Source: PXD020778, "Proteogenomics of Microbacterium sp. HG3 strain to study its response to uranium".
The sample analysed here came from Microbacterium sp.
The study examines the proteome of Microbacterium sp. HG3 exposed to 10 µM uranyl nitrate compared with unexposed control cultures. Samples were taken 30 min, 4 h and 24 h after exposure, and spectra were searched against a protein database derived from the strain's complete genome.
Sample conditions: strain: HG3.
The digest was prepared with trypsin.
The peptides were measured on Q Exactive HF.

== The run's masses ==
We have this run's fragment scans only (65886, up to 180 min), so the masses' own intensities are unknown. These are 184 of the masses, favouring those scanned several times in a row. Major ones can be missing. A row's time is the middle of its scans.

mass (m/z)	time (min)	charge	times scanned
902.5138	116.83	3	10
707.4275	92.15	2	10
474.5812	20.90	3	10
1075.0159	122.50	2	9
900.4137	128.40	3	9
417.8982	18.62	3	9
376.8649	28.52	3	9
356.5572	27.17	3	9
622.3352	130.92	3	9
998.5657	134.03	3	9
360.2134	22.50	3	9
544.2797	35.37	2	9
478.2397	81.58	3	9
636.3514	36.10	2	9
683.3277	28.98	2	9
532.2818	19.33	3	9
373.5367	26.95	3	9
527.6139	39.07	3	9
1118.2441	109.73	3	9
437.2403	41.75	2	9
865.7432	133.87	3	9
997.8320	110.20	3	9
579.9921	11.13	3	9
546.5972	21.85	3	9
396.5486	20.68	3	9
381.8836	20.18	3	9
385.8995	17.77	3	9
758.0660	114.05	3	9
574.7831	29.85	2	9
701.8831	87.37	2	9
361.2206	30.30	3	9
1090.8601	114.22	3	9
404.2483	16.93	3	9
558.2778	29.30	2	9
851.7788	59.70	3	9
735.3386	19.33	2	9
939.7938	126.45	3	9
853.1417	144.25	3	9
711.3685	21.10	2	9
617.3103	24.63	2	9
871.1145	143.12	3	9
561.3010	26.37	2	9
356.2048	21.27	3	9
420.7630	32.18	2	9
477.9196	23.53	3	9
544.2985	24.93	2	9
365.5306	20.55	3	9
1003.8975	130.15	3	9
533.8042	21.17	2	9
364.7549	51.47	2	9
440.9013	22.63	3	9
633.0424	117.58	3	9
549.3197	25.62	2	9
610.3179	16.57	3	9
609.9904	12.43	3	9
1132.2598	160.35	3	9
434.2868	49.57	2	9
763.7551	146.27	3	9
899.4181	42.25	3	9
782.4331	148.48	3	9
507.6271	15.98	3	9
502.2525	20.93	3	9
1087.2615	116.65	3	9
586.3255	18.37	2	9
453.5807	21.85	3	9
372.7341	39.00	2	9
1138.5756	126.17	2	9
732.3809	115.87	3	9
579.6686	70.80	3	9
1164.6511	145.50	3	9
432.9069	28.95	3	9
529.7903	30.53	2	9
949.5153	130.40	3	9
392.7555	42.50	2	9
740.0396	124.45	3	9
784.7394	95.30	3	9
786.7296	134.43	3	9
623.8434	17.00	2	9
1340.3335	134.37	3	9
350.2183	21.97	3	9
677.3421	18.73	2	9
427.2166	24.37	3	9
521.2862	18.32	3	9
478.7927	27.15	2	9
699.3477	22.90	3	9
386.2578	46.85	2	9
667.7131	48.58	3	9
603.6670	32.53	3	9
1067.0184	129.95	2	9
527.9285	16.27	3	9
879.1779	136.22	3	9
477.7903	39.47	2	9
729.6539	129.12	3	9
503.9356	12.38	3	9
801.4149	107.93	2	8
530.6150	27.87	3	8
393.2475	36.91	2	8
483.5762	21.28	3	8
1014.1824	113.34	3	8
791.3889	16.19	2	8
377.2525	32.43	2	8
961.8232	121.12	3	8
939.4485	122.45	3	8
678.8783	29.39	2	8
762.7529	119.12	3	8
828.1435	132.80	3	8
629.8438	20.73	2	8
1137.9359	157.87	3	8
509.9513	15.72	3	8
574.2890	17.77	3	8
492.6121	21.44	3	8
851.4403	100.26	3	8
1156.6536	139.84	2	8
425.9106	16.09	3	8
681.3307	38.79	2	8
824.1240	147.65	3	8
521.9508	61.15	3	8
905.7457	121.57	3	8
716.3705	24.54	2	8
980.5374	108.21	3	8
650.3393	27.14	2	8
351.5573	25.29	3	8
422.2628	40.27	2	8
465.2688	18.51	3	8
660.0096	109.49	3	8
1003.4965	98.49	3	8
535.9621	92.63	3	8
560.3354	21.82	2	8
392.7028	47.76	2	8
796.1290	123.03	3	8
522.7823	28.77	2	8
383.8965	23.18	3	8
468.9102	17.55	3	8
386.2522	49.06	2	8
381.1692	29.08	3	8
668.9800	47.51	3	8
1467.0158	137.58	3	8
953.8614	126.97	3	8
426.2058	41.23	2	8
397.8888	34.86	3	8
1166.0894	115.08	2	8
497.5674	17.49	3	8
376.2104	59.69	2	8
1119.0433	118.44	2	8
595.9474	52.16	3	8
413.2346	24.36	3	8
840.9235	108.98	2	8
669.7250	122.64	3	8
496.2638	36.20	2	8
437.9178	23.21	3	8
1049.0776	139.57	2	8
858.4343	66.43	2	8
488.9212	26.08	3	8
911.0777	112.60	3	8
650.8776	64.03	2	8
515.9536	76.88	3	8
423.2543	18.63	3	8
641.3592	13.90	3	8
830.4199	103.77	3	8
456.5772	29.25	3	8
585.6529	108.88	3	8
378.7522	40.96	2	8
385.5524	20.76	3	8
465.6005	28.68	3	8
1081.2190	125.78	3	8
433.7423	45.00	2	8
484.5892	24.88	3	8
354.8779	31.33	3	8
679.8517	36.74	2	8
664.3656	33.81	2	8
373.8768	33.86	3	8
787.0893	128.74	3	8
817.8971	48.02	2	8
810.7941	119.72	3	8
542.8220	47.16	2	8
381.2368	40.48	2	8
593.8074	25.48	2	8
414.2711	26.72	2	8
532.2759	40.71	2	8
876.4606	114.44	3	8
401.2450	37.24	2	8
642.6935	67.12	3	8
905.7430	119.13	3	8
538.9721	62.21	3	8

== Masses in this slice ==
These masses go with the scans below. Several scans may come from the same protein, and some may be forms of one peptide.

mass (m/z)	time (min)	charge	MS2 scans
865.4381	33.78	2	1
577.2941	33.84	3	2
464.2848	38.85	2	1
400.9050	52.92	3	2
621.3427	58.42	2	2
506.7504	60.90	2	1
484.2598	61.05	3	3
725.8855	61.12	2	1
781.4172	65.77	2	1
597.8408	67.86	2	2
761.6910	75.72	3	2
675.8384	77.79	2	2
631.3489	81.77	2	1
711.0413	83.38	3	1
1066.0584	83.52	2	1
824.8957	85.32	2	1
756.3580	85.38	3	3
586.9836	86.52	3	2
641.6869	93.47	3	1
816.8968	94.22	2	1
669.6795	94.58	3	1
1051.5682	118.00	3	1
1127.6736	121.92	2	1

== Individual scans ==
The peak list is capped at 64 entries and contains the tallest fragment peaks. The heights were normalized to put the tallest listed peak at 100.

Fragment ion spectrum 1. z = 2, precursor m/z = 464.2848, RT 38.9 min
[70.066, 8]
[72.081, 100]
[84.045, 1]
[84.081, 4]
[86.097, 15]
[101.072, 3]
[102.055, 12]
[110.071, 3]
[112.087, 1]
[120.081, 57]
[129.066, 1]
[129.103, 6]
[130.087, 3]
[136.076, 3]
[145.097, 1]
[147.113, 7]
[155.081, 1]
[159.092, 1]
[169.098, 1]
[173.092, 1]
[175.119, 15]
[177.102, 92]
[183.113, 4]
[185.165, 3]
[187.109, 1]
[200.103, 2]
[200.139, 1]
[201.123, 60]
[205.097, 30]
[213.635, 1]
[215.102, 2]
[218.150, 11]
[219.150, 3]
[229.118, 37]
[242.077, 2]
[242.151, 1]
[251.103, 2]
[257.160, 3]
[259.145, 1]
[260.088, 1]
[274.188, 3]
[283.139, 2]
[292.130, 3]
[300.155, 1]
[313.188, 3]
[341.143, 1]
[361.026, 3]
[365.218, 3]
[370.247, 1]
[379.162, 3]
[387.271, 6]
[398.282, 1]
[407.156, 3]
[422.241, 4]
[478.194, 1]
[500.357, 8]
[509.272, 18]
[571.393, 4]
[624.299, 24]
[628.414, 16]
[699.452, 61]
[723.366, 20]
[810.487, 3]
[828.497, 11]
Best candidate: VEAGALLVR
Posterior probability: 99%
Annotated peaks:
175.119 y1
274.188 y2
387.271 y3
500.357 y4
571.393 y5
628.414 y6
699.452 y7
828.497 y8
229.118 b2
300.155 b3
257.160 y2-NH3
370.247 y3-NH3
810.487 y8-H2O
201.123 a2
101.072 AG-CO internal
129.066 AG internal
200.103 AGA internal
242.151 GAL internal
313.188 AGAL internal
72.081 immonium V
84.045 immonium E-H2O
86.097 immonium L/I
102.055 immonium E
112.087 immonium R-NH3
Another precursor seems to contribute: GFVDSGFAK (2+), giving y1 147.113, b2 205.097, y2 218.150, y3 365.218, y4 422.241, y5 509.272, y6 624.299, y7 723.366

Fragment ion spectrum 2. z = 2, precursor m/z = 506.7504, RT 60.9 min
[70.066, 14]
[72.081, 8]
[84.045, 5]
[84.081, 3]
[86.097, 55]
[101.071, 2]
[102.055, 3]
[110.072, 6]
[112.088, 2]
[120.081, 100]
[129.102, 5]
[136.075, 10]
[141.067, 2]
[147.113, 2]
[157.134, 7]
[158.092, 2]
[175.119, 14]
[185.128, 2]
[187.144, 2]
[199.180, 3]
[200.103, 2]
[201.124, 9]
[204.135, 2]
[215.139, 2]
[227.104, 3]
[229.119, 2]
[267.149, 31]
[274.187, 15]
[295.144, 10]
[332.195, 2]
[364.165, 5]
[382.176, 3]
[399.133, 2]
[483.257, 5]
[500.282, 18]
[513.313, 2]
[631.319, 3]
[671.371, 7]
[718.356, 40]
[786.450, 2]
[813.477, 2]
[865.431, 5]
Best candidate: FFSMPEVR
Posterior probability: 99%
Annotated peaks:
175.119 y1
274.187 y2
500.282 y4
631.319 y5
718.356 y6
865.431 y7
295.144 b2
382.176 b3
158.092 y1-NH3
483.257 y4-NH3
364.165 b3-H2O
267.149 a2
201.124 EV-CO internal
227.104 PE internal
229.119 EV internal
70.066 immonium P
72.081 immonium V
84.045 immonium E-H2O
102.055 immonium E
112.088 immonium R-NH3
120.081 immonium F

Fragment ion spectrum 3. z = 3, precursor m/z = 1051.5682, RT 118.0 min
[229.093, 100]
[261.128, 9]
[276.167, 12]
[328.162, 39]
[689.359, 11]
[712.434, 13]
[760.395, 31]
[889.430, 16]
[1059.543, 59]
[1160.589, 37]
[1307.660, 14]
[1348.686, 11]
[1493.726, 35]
Best candidate: NNVPANGAAILASNHLSFADSIFLPLVIDR via the M+3 peak
Posterior probability: 50%
Lower-ranked matches: NNVPAN(+0.98)GAAILASNHLSFADSIFLPLVIDR via the M+2 peak (5%)
A deamidated peptide is hard to tell from a heavier isotope of the unmodified one.
Annotated peaks (best match):
712.434 y6
229.093 b2
328.162 b3
1307.660 b14

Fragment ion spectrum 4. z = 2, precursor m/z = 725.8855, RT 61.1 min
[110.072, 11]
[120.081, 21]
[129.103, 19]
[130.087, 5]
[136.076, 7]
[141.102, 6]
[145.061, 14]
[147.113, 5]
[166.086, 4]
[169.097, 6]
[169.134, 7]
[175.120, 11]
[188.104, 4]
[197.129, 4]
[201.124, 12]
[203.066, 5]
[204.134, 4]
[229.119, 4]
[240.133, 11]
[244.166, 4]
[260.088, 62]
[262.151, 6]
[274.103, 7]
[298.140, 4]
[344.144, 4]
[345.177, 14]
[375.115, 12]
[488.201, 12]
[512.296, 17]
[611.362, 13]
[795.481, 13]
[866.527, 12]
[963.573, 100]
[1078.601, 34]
Best candidate: SGDIDPAALVHLSR
Posterior probability: 85%
Lower-ranked matches: SGDLDPAALVHLSR (10%)
Mass alone cannot separate the I and L versions.
Annotated peaks (best match):
175.120 y1
262.151 y2
512.296 y4
611.362 y5
795.481 y7
866.527 y8
963.573 y9
1078.601 y10
145.061 b2
260.088 b3
488.201 b5
141.102 PA-CO internal
169.097 PA internal
201.124 LS internal
229.119 DI internal
240.133 PAA internal
344.144 DID internal
110.072 immonium H

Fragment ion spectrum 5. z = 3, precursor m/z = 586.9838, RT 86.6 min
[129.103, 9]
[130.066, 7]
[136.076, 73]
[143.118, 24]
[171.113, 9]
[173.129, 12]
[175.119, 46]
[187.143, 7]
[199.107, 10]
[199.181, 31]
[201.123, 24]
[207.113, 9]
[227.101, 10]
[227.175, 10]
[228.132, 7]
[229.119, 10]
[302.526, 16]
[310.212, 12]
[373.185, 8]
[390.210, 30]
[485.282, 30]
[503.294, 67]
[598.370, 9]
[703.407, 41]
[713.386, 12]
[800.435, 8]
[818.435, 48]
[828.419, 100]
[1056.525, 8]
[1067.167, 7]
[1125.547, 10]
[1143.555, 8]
Best candidate: RAGLSIDDLDSLLNTR
Posterior probability: 99%
Annotated peaks:
175.119 y1
390.210 y3
503.294 y4
703.407 y6
818.435 y7
485.282 b5
598.370 b6
713.386 b7
828.419 b8
1056.525 b10
1143.555 b11
373.185 y3-NH3
800.435 y7-H2O
1125.547 b11-H2O
143.118 GL-CO internal
171.113 GL internal
173.129 LS-CO internal
199.181 LL-CO internal
201.123 LS internal
227.175 LL internal
228.132 LN internal
229.119 ID internal

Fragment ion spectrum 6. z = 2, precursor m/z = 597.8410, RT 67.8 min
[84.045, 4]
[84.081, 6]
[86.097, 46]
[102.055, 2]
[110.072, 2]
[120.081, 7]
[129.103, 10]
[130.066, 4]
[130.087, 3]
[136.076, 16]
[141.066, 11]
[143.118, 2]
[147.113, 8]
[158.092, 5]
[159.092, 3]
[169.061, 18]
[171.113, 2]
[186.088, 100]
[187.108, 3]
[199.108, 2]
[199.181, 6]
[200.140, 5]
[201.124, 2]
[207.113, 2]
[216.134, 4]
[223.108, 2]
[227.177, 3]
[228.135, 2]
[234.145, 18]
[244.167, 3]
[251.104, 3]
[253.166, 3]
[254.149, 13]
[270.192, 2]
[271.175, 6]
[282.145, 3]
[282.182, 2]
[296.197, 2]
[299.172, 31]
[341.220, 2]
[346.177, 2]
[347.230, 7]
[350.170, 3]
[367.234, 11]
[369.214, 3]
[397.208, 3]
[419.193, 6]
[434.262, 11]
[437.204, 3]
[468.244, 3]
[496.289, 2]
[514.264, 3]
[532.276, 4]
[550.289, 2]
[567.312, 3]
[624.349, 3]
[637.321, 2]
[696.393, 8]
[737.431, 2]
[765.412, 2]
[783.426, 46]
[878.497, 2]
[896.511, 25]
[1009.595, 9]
Best candidate: ANLLSVYSLSK
Posterior probability: 99%
Annotated peaks:
147.113 y1
234.145 y2
347.230 y3
434.262 y4
696.393 y6
783.426 y7
896.511 y8
1009.595 y9
186.088 b2
299.172 b3
129.103 y1-H2O
130.087 y1-NH3
216.134 y2-H2O
765.412 y7-H2O
878.497 y8-H2O
169.061 b2-NH3
282.145 b3-NH3
158.092 a2
271.175 a3
187.108 SV internal
199.181 LL-CO internal
200.140 NL-CO internal
201.124 LS internal
223.108 YS-CO internal
227.177 LL internal
228.135 NL internal
251.104 YS internal
341.220 NLL internal
350.170 SVY internal
437.204 SVYS internal
84.081 immonium K-NH3
86.097 immonium L/I
136.076 immonium Y

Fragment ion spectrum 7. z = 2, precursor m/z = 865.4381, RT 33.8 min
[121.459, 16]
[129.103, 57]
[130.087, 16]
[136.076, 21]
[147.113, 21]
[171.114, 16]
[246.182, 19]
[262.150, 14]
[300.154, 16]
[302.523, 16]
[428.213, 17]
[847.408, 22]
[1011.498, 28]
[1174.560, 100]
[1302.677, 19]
Best candidate: LGEQKYEDVYASTVK
Posterior probability: 99%
Annotated peaks:
147.113 y1
246.182 y2
1011.498 y9
1174.560 y10
1302.677 y11
171.114 b2
300.154 b3
428.213 b4
129.103 y1-H2O
130.087 y1-NH3
136.076 immonium Y

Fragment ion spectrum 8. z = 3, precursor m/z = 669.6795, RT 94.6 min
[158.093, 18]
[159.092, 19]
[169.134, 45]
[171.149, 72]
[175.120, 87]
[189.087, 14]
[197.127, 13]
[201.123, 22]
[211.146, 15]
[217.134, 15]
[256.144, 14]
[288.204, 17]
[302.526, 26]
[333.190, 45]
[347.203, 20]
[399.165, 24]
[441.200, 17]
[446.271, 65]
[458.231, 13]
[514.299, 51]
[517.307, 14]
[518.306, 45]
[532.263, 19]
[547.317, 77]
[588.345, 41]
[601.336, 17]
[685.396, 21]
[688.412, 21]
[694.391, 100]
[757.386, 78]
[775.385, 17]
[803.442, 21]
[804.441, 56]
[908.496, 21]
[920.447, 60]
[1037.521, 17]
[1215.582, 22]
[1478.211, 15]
Best candidate: SVRDLADYPWDAVVPFR via the M+1 peak
Posterior probability: 90%
Annotated peaks:
175.120 y1
518.306 y4
688.412 y6
803.442 y7
458.231 b4
757.386 b7
920.447 b8
158.093 y1-NH3
399.165 PWD internal
159.092 immonium W
804.441 y7 M+1

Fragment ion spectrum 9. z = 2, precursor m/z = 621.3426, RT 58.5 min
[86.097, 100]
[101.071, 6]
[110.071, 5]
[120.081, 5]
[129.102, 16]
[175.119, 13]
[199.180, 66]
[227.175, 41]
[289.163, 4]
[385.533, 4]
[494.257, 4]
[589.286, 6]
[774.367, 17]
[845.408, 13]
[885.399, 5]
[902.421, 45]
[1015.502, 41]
Best candidate: LLLGANANWGGR
Posterior probability: 99%
Annotated peaks:
175.119 y1
289.163 y3
589.286 y5
774.367 y7
845.408 y8
902.421 y9
1015.502 y10
227.175 b2
885.399 y9-NH3
199.180 a2
86.097 immonium L/I

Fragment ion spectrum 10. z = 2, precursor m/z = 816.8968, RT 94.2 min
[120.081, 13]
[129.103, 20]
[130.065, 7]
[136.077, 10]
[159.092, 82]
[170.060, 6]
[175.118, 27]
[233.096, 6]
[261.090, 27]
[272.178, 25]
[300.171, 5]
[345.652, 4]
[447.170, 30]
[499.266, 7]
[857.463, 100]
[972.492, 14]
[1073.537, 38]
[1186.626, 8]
Best candidate: MEWITDPSAGAWLR
Posterior probability: 90%
Annotated peaks:
175.118 y1
857.463 y8
972.492 y9
1073.537 y10
1186.626 y11
261.090 b2
447.170 b3
233.096 a2
272.178 WI-CO internal
300.171 WI internal
159.092 immonium W

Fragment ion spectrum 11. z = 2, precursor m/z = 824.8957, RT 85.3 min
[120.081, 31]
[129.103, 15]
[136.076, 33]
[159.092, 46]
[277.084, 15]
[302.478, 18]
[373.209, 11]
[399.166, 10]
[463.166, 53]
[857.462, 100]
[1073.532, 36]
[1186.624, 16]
Compared with scan 10, the neutral mass is about 16.00 Da heavier. The peaks in common include that scan's y8, y10 and y11. Shifted by that mass: that scan's b2 to 277.084, b3 to 463.166.
Best candidate: M(+15.99)EWITDPSAGAWLR
Posterior probability: 90%
Annotated peaks:
857.462 y8
1073.532 y10
1186.624 y11
277.084 b2
463.166 b3
399.166 b3-CH4SO
159.092 immonium W

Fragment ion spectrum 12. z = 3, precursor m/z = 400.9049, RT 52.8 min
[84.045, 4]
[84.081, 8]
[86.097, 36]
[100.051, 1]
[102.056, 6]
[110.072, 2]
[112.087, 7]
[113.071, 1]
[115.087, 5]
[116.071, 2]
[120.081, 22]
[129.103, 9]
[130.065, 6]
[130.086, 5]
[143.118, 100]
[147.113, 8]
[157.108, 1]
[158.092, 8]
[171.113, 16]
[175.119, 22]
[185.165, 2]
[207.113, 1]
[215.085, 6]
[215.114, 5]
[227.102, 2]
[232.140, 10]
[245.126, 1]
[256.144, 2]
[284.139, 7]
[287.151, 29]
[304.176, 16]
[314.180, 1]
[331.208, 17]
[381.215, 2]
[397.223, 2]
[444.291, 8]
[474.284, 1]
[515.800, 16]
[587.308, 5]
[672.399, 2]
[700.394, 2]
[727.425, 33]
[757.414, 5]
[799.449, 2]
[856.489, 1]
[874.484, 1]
Best candidate: AVFRPWIVGR
Posterior probability: 55%
Lower-ranked matches: GIFRPWIVGR (30%); AVFRPWLVGR (10%)
Annotated peaks (best match):
175.119 y1
232.140 y2
331.208 y3
444.291 y4
727.425 y6
515.800 y8++
171.113 b2
474.284 b4
757.414 b6
157.108 y1-H2O
158.092 y1-NH3
215.114 y2-NH3
314.180 y3-NH3
143.118 a2
256.144 PW-CO internal
284.139 PW internal
304.176 FR internal
397.223 PWI internal
587.308 FRPW internal
86.097 immonium L/I
112.087 immonium R-NH3
120.081 immonium F

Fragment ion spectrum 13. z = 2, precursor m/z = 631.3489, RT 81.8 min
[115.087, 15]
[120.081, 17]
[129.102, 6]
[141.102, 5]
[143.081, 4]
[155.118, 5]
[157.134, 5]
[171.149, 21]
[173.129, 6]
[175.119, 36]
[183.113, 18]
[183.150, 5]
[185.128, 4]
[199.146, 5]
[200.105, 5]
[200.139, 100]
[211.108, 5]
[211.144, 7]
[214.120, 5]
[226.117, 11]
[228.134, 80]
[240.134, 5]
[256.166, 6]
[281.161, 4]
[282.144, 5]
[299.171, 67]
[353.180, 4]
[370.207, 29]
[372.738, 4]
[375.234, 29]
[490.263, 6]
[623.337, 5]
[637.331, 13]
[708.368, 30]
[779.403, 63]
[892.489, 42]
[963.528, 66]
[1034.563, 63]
Best candidate: NLAAIAAFDLSR
Posterior probability: 99%
Annotated peaks:
175.119 y1
375.234 y3
490.263 y4
637.331 y5
708.368 y6
779.403 y7
892.489 y8
963.528 y9
1034.563 y10
228.134 b2
299.171 b3
370.207 b4
211.108 b2-NH3
281.161 b3-H2O
282.144 b3-NH3
353.180 b4-NH3
200.139 a2
115.087 AA-CO internal
143.081 AA internal
157.134 LA-CO internal
185.128 LA internal
256.166 LAA internal
120.081 immonium F

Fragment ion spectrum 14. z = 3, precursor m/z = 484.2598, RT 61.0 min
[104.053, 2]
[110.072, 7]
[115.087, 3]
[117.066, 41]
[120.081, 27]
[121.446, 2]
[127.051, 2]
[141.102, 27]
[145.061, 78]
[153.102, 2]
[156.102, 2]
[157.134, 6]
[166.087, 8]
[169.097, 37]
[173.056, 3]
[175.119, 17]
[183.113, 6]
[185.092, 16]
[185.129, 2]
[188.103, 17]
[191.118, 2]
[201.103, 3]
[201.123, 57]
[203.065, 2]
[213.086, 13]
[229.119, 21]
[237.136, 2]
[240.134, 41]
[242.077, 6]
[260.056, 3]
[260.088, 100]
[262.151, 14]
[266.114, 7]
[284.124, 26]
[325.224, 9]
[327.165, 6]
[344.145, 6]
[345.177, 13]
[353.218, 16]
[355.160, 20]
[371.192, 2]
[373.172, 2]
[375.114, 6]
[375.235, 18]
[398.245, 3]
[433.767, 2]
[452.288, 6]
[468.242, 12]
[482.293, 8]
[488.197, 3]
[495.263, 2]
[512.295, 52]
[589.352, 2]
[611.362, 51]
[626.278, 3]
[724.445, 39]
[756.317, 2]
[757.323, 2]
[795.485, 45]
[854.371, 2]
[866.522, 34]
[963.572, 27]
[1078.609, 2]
The same neutral mass as scan 4, at another charge and at about the same time. Shared peaks include that scan's y1, y2, y4, y5, y7, y8, y9 and y10.
Best candidate: SGDIDPAALVHLSR
Posterior probability: 85%
Lower-ranked matches: SGDLDPAALVHLSR (10%)
Mass alone cannot separate the I and L versions.
Annotated peaks (best match):
175.119 y1
262.151 y2
375.235 y3
512.295 y4
611.362 y5
724.445 y6
795.485 y7
398.245 y7++
866.522 y8
433.767 y8++
963.572 y9
482.293 y9++
1078.609 y10
145.061 b2
260.088 b3
373.172 b4
488.197 b5
495.263 y4-NH3
127.051 b2-H2O
242.077 b3-H2O
355.160 b4-H2O
117.066 a2
345.177 a4
141.102 PA-CO internal
157.134 AL-CO internal
169.097 PA internal
173.056 GD internal
183.113 LS-H2O internal
185.092 DP-CO internal
185.129 AL internal
201.123 LS internal
213.086 DP internal
229.119 DI internal
237.136 VH internal
240.134 PAA internal
284.124 DPA internal
344.145 DID internal
353.218 PAAL internal
452.288 PAALV internal
110.072 immonium H

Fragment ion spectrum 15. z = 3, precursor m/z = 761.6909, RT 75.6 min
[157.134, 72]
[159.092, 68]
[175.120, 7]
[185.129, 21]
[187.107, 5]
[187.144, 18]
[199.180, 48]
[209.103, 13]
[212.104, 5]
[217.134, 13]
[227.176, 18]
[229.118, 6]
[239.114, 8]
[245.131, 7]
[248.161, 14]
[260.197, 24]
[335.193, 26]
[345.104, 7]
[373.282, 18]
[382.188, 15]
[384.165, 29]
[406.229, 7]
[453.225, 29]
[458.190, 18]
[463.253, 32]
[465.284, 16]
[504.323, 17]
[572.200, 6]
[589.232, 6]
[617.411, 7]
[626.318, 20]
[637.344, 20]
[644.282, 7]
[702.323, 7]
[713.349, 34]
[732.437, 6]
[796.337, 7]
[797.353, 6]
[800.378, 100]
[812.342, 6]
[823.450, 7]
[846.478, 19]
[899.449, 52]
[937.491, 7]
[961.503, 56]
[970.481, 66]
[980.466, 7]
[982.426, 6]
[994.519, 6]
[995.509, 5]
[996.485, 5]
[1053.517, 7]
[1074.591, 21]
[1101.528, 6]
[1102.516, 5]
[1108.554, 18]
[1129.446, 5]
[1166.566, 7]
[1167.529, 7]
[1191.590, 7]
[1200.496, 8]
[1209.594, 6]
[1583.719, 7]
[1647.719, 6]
Best candidate: ALPFHAPMDWM(+15.99)AVSSYGASTK
Posterior probability: 85%
Lower-ranked matches: ALPFHAPM(+15.99)DWMAVSSYGASTK (10%)
The fragments leave the site open.
Annotated peaks (best match):
248.161 y2
335.193 y3
406.229 y4
463.253 y5
626.318 y6
713.349 y7
800.378 y8
899.449 y9
970.481 y10
185.129 b2
637.344 b6
980.466 b9
159.092 y3-H2O++
1053.517 y11-CH4SO
157.134 a2
187.107 VS internal
209.103 HA internal
217.134 PF-CO internal
245.131 PF internal
382.188 PFH internal
453.225 PFHA internal
Another precursor seems to contribute: IITHPNFNGNTLDNDIMLIK (3+), giving b2 227.176, y2 260.197, y3 373.282, b4 465.284, y4 504.323, y6 732.437, b7 823.450, y7 846.478, b8 937.491, y8 961.503, y9 1074.591, b10 1108.554

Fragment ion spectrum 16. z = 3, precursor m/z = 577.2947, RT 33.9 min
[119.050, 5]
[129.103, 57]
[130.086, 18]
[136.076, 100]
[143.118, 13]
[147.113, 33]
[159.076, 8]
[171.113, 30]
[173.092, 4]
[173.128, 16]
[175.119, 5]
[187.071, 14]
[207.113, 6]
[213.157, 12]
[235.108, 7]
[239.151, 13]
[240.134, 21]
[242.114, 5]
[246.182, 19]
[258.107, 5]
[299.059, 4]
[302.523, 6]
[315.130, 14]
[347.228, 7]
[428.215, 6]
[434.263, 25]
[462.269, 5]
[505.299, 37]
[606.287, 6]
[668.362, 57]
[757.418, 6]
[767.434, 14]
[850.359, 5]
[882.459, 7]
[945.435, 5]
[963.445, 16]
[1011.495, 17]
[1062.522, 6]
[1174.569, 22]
Same neutral mass as scan 7, in a different charge state and at about the same time. Recurring here: scan 7's b2, b4, y1, y2, y9 and y10.
Best candidate: LGEQKYEDVYASTVK
Posterior probability: 99%
Annotated peaks:
147.113 y1
246.182 y2
347.228 y3
434.263 y4
505.299 y5
668.362 y6
767.434 y7
882.459 y8
1011.495 y9
1174.569 y10
171.113 b2
428.215 b4
963.445 b8
1062.522 b9
129.103 y1-H2O
130.086 y1-NH3
945.435 b8-H2O
143.118 a2
159.076 AS internal
187.071 GE internal
207.113 YA-CO internal
235.108 YA internal
258.107 EQ internal
315.130 GEQ internal
136.076 immonium Y

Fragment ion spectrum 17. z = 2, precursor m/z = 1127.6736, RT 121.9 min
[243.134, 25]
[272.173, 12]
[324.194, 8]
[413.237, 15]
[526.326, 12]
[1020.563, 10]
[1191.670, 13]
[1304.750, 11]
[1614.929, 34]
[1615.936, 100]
Best candidate: ELVALLPTLLGLGAGDIVVHPR via the M+1 peak
Posterior probability: 90%
Annotated peaks:
272.173 y2
1020.563 y10
1614.929 y16
243.134 b2
413.237 b4
526.326 b5
324.194 b3-H2O
1615.936 y16 M+1

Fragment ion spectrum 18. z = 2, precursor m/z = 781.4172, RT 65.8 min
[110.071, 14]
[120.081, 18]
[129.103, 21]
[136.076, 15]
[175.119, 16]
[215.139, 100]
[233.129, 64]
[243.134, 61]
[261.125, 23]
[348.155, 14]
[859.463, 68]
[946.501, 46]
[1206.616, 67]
Best candidate: EILPYSPNGPLYAK
Posterior probability: 90%
Annotated peaks:
859.463 y8
946.501 y9
1206.616 y11
243.134 b2
129.103 y1-H2O
215.139 a2
233.129 PY-CO internal
261.125 PY internal
348.155 PYS internal
136.076 immonium Y

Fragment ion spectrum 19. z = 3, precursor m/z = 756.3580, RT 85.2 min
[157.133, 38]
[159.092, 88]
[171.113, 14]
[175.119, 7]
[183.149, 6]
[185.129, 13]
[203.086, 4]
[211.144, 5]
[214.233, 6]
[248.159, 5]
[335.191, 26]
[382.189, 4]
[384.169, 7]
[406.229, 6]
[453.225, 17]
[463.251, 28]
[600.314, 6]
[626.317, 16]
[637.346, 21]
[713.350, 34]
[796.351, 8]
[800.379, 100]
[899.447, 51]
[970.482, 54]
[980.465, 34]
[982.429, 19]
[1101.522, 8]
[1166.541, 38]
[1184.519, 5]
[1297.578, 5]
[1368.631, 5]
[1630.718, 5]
Compared with scan 15, this peptide measures about 16.00 Da lighter. Shared peaks include that scan's y3, y4, y5, y6, y7, y8, y9 and y10.
Best candidate: ALPFHAPMDWMAVSSYGASTK
Posterior probability: 99%
Annotated peaks:
248.159 y2
335.191 y3
406.229 y4
463.251 y5
626.317 y6
713.350 y7
800.379 y8
899.447 y9
970.482 y10
1101.522 y11
1630.718 y15
185.129 b2
637.346 b6
980.465 b9
1166.541 b10
1297.578 b11
1368.631 b12
159.092 y3-H2O++
157.133 a2
171.113 AV internal
183.149 LP-CO internal
203.086 MA internal
211.144 LP internal
382.189 PFH internal
453.225 PFHA internal

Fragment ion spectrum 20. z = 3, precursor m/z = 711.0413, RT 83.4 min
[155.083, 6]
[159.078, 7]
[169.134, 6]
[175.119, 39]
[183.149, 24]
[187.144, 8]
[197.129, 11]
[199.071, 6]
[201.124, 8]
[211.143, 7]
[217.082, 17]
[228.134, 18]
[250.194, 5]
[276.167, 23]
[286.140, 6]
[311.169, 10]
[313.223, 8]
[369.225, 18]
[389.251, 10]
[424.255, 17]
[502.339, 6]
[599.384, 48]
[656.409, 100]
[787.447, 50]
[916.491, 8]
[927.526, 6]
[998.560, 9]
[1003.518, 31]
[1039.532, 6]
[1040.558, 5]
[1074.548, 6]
Best candidate: IGGLTIGAGTDTASEMGPLITR
Posterior probability: 99%
Annotated peaks:
175.119 y1
276.167 y2
389.251 y3
502.339 y4
599.384 y5
656.409 y6
787.447 y7
916.491 y8
1003.518 y9
1074.548 y10
228.134 b3
424.255 b5-H2O
1039.532 b12-H2O
155.083 GP internal
159.078 GT internal
183.149 PL-CO internal
199.071 TD-H2O internal
211.143 PL internal
217.082 TD internal

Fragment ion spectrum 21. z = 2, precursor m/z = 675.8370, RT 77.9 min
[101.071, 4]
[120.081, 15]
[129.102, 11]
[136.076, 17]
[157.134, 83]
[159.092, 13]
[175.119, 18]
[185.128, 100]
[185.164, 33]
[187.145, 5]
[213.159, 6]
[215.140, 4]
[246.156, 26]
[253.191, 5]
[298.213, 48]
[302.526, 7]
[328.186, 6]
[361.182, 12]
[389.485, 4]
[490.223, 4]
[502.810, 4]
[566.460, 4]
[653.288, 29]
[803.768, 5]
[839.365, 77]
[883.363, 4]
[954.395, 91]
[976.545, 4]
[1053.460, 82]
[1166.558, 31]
Best candidate: ALIVDWYEDRA
Posterior probability: 99%
Annotated peaks:
246.156 y2
361.182 y3
490.223 y4
653.288 y5
839.365 y6
954.395 y7
1053.460 y8
1166.558 y9
185.128 b2
298.213 b3
157.134 a2
185.164 IV-CO internal
213.159 IV internal
328.186 IVD internal
136.076 immonium Y
159.092 immonium W

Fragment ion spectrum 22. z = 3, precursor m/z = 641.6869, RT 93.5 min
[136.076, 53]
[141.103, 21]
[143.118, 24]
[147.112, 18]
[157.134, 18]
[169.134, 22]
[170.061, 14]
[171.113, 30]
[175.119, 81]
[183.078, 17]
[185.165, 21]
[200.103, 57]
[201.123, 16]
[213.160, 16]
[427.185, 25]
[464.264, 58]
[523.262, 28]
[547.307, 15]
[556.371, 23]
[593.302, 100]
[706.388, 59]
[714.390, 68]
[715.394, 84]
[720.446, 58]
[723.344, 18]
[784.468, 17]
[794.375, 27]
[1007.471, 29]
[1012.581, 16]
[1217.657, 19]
Best candidate: GIISHVLPVDDALEAFAR
Posterior probability: 90%
Annotated peaks:
175.119 y1
464.264 y4
593.302 y5
706.388 y6
1007.471 y9
171.113 b2
720.446 b7
1217.657 b12
143.118 a2
185.165 VL-CO internal
201.123 IS internal
213.160 VL internal
427.185 PVDD internal

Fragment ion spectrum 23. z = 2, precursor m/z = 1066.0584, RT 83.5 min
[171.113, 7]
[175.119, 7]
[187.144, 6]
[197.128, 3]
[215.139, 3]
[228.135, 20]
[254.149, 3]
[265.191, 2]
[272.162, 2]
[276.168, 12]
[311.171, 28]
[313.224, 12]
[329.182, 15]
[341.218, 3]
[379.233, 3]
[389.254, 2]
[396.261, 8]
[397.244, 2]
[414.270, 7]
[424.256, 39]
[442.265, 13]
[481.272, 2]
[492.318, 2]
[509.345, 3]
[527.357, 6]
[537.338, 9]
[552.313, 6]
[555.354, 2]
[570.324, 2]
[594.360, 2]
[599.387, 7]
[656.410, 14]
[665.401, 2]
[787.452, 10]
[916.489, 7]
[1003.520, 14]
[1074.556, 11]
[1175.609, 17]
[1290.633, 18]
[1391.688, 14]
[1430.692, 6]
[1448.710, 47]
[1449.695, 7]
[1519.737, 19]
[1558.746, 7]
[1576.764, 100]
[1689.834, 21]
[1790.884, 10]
The same neutral mass as scan 20, at another charge and at about the same time. Recurring here: scan 20's y2, y3, y5, y6, y7, y8, y9 and y10.
Best candidate: IGGLTIGAGTDTASEMGPLITR
Posterior probability: 99%
Annotated peaks:
175.119 y1
276.168 y2
389.254 y3
599.387 y5
656.410 y6
787.452 y7
916.489 y8
1003.520 y9
1074.556 y10
1175.609 y11
1290.633 y12
1391.688 y13
1448.710 y14
1519.737 y15
1576.764 y16
1689.834 y17
1790.884 y18
171.113 b2
228.135 b3
341.218 b4
442.265 b5
555.354 b6
1430.692 y14-H2O
1558.746 y16-H2O
424.256 b5-H2O
537.338 b6-H2O
594.360 b7-H2O
665.401 b8-H2O
313.224 a4
414.270 a5
527.357 a6
187.144 LT-CO internal
197.128 LT-H2O internal
215.139 LT internal
254.149 GLT-H2O internal
272.162 GLT internal
329.182 GGLT internal

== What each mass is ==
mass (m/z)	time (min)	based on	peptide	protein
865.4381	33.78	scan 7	LGEQKYEDVYASTVK	1-acyl-sn-glycerol-3-phosphate acyltransferase (A0ACD4BAP8)
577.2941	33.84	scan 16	LGEQKYEDVYASTVK	1-acyl-sn-glycerol-3-phosphate acyltransferase (A0ACD4BAP8)
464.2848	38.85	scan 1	VEAGALLVR	-
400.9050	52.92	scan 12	AVFRPWIVGR (uncertain)	1-acyl-sn-glycerol-3-phosphate acyltransferase (A0ACD4BAP8), if the peptide is right
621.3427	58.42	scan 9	LLLGANANWGGR	nudC
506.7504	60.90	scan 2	FFSMPEVR	-
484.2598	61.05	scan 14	SGDIDPAALVHLSR	ackA
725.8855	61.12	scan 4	SGDIDPAALVHLSR	ackA
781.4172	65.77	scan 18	EILPYSPNGPLYAK	-
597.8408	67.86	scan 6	ANLLSVYSLSK	dapC
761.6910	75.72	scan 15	ALPFHAPMDWM(+15.99)AVSSYGASTK (site uncertain)	hpt
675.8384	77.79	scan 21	ALIVDWYEDRA	nudC
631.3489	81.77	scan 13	NLAAIAAFDLSR	-
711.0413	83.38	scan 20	IGGLTIGAGTDTASEMGPLITR	-
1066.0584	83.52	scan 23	IGGLTIGAGTDTASEMGPLITR	-
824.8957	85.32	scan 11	M(+15.99)EWITDPSAGAWLR	-
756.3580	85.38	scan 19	ALPFHAPMDWMAVSSYGASTK	hpt
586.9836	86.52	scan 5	RAGLSIDDLDSLLNTR	ackA
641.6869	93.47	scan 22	GIISHVLPVDDALEAFAR	-
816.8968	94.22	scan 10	MEWITDPSAGAWLR	-
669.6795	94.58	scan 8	SVRDLADYPWDAVVPFR via the M+1 peak	dapC
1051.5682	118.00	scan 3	NNVPANGAAILASNHLSFADSIFLPLVIDR via the M+3 peak (uncertain)	1-acyl-sn-glycerol-3-phosphate acyltransferase (A0ACD4BAP8), if the peptide is right
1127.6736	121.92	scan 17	ELVALLPTLLGLGAGDIVVHPR via the M+1 peak	dapC

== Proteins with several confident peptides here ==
- Scans 4, 5 and 14: 2 peptides of Acetate kinase (ackA, A0AAJ5V9T1, Microbacterium maritypicum). These scans cover residues 252-281 of its 406 residues.
- Scans 6, 8 and 17: 3 peptides of Aminotransferase (dapC, A0AAJ5V954, Microbacterium maritypicum). These scans cover residues 2-18, 96-117 and 216-226 of its 374 residues.
- Scans 9 and 21: 2 peptides of NAD(+) diphosphatase (nudC, A0AAD3X5R6, Microbacterium maritypicum). These scans cover residues 171-182 and 283-293 of its 293 residues.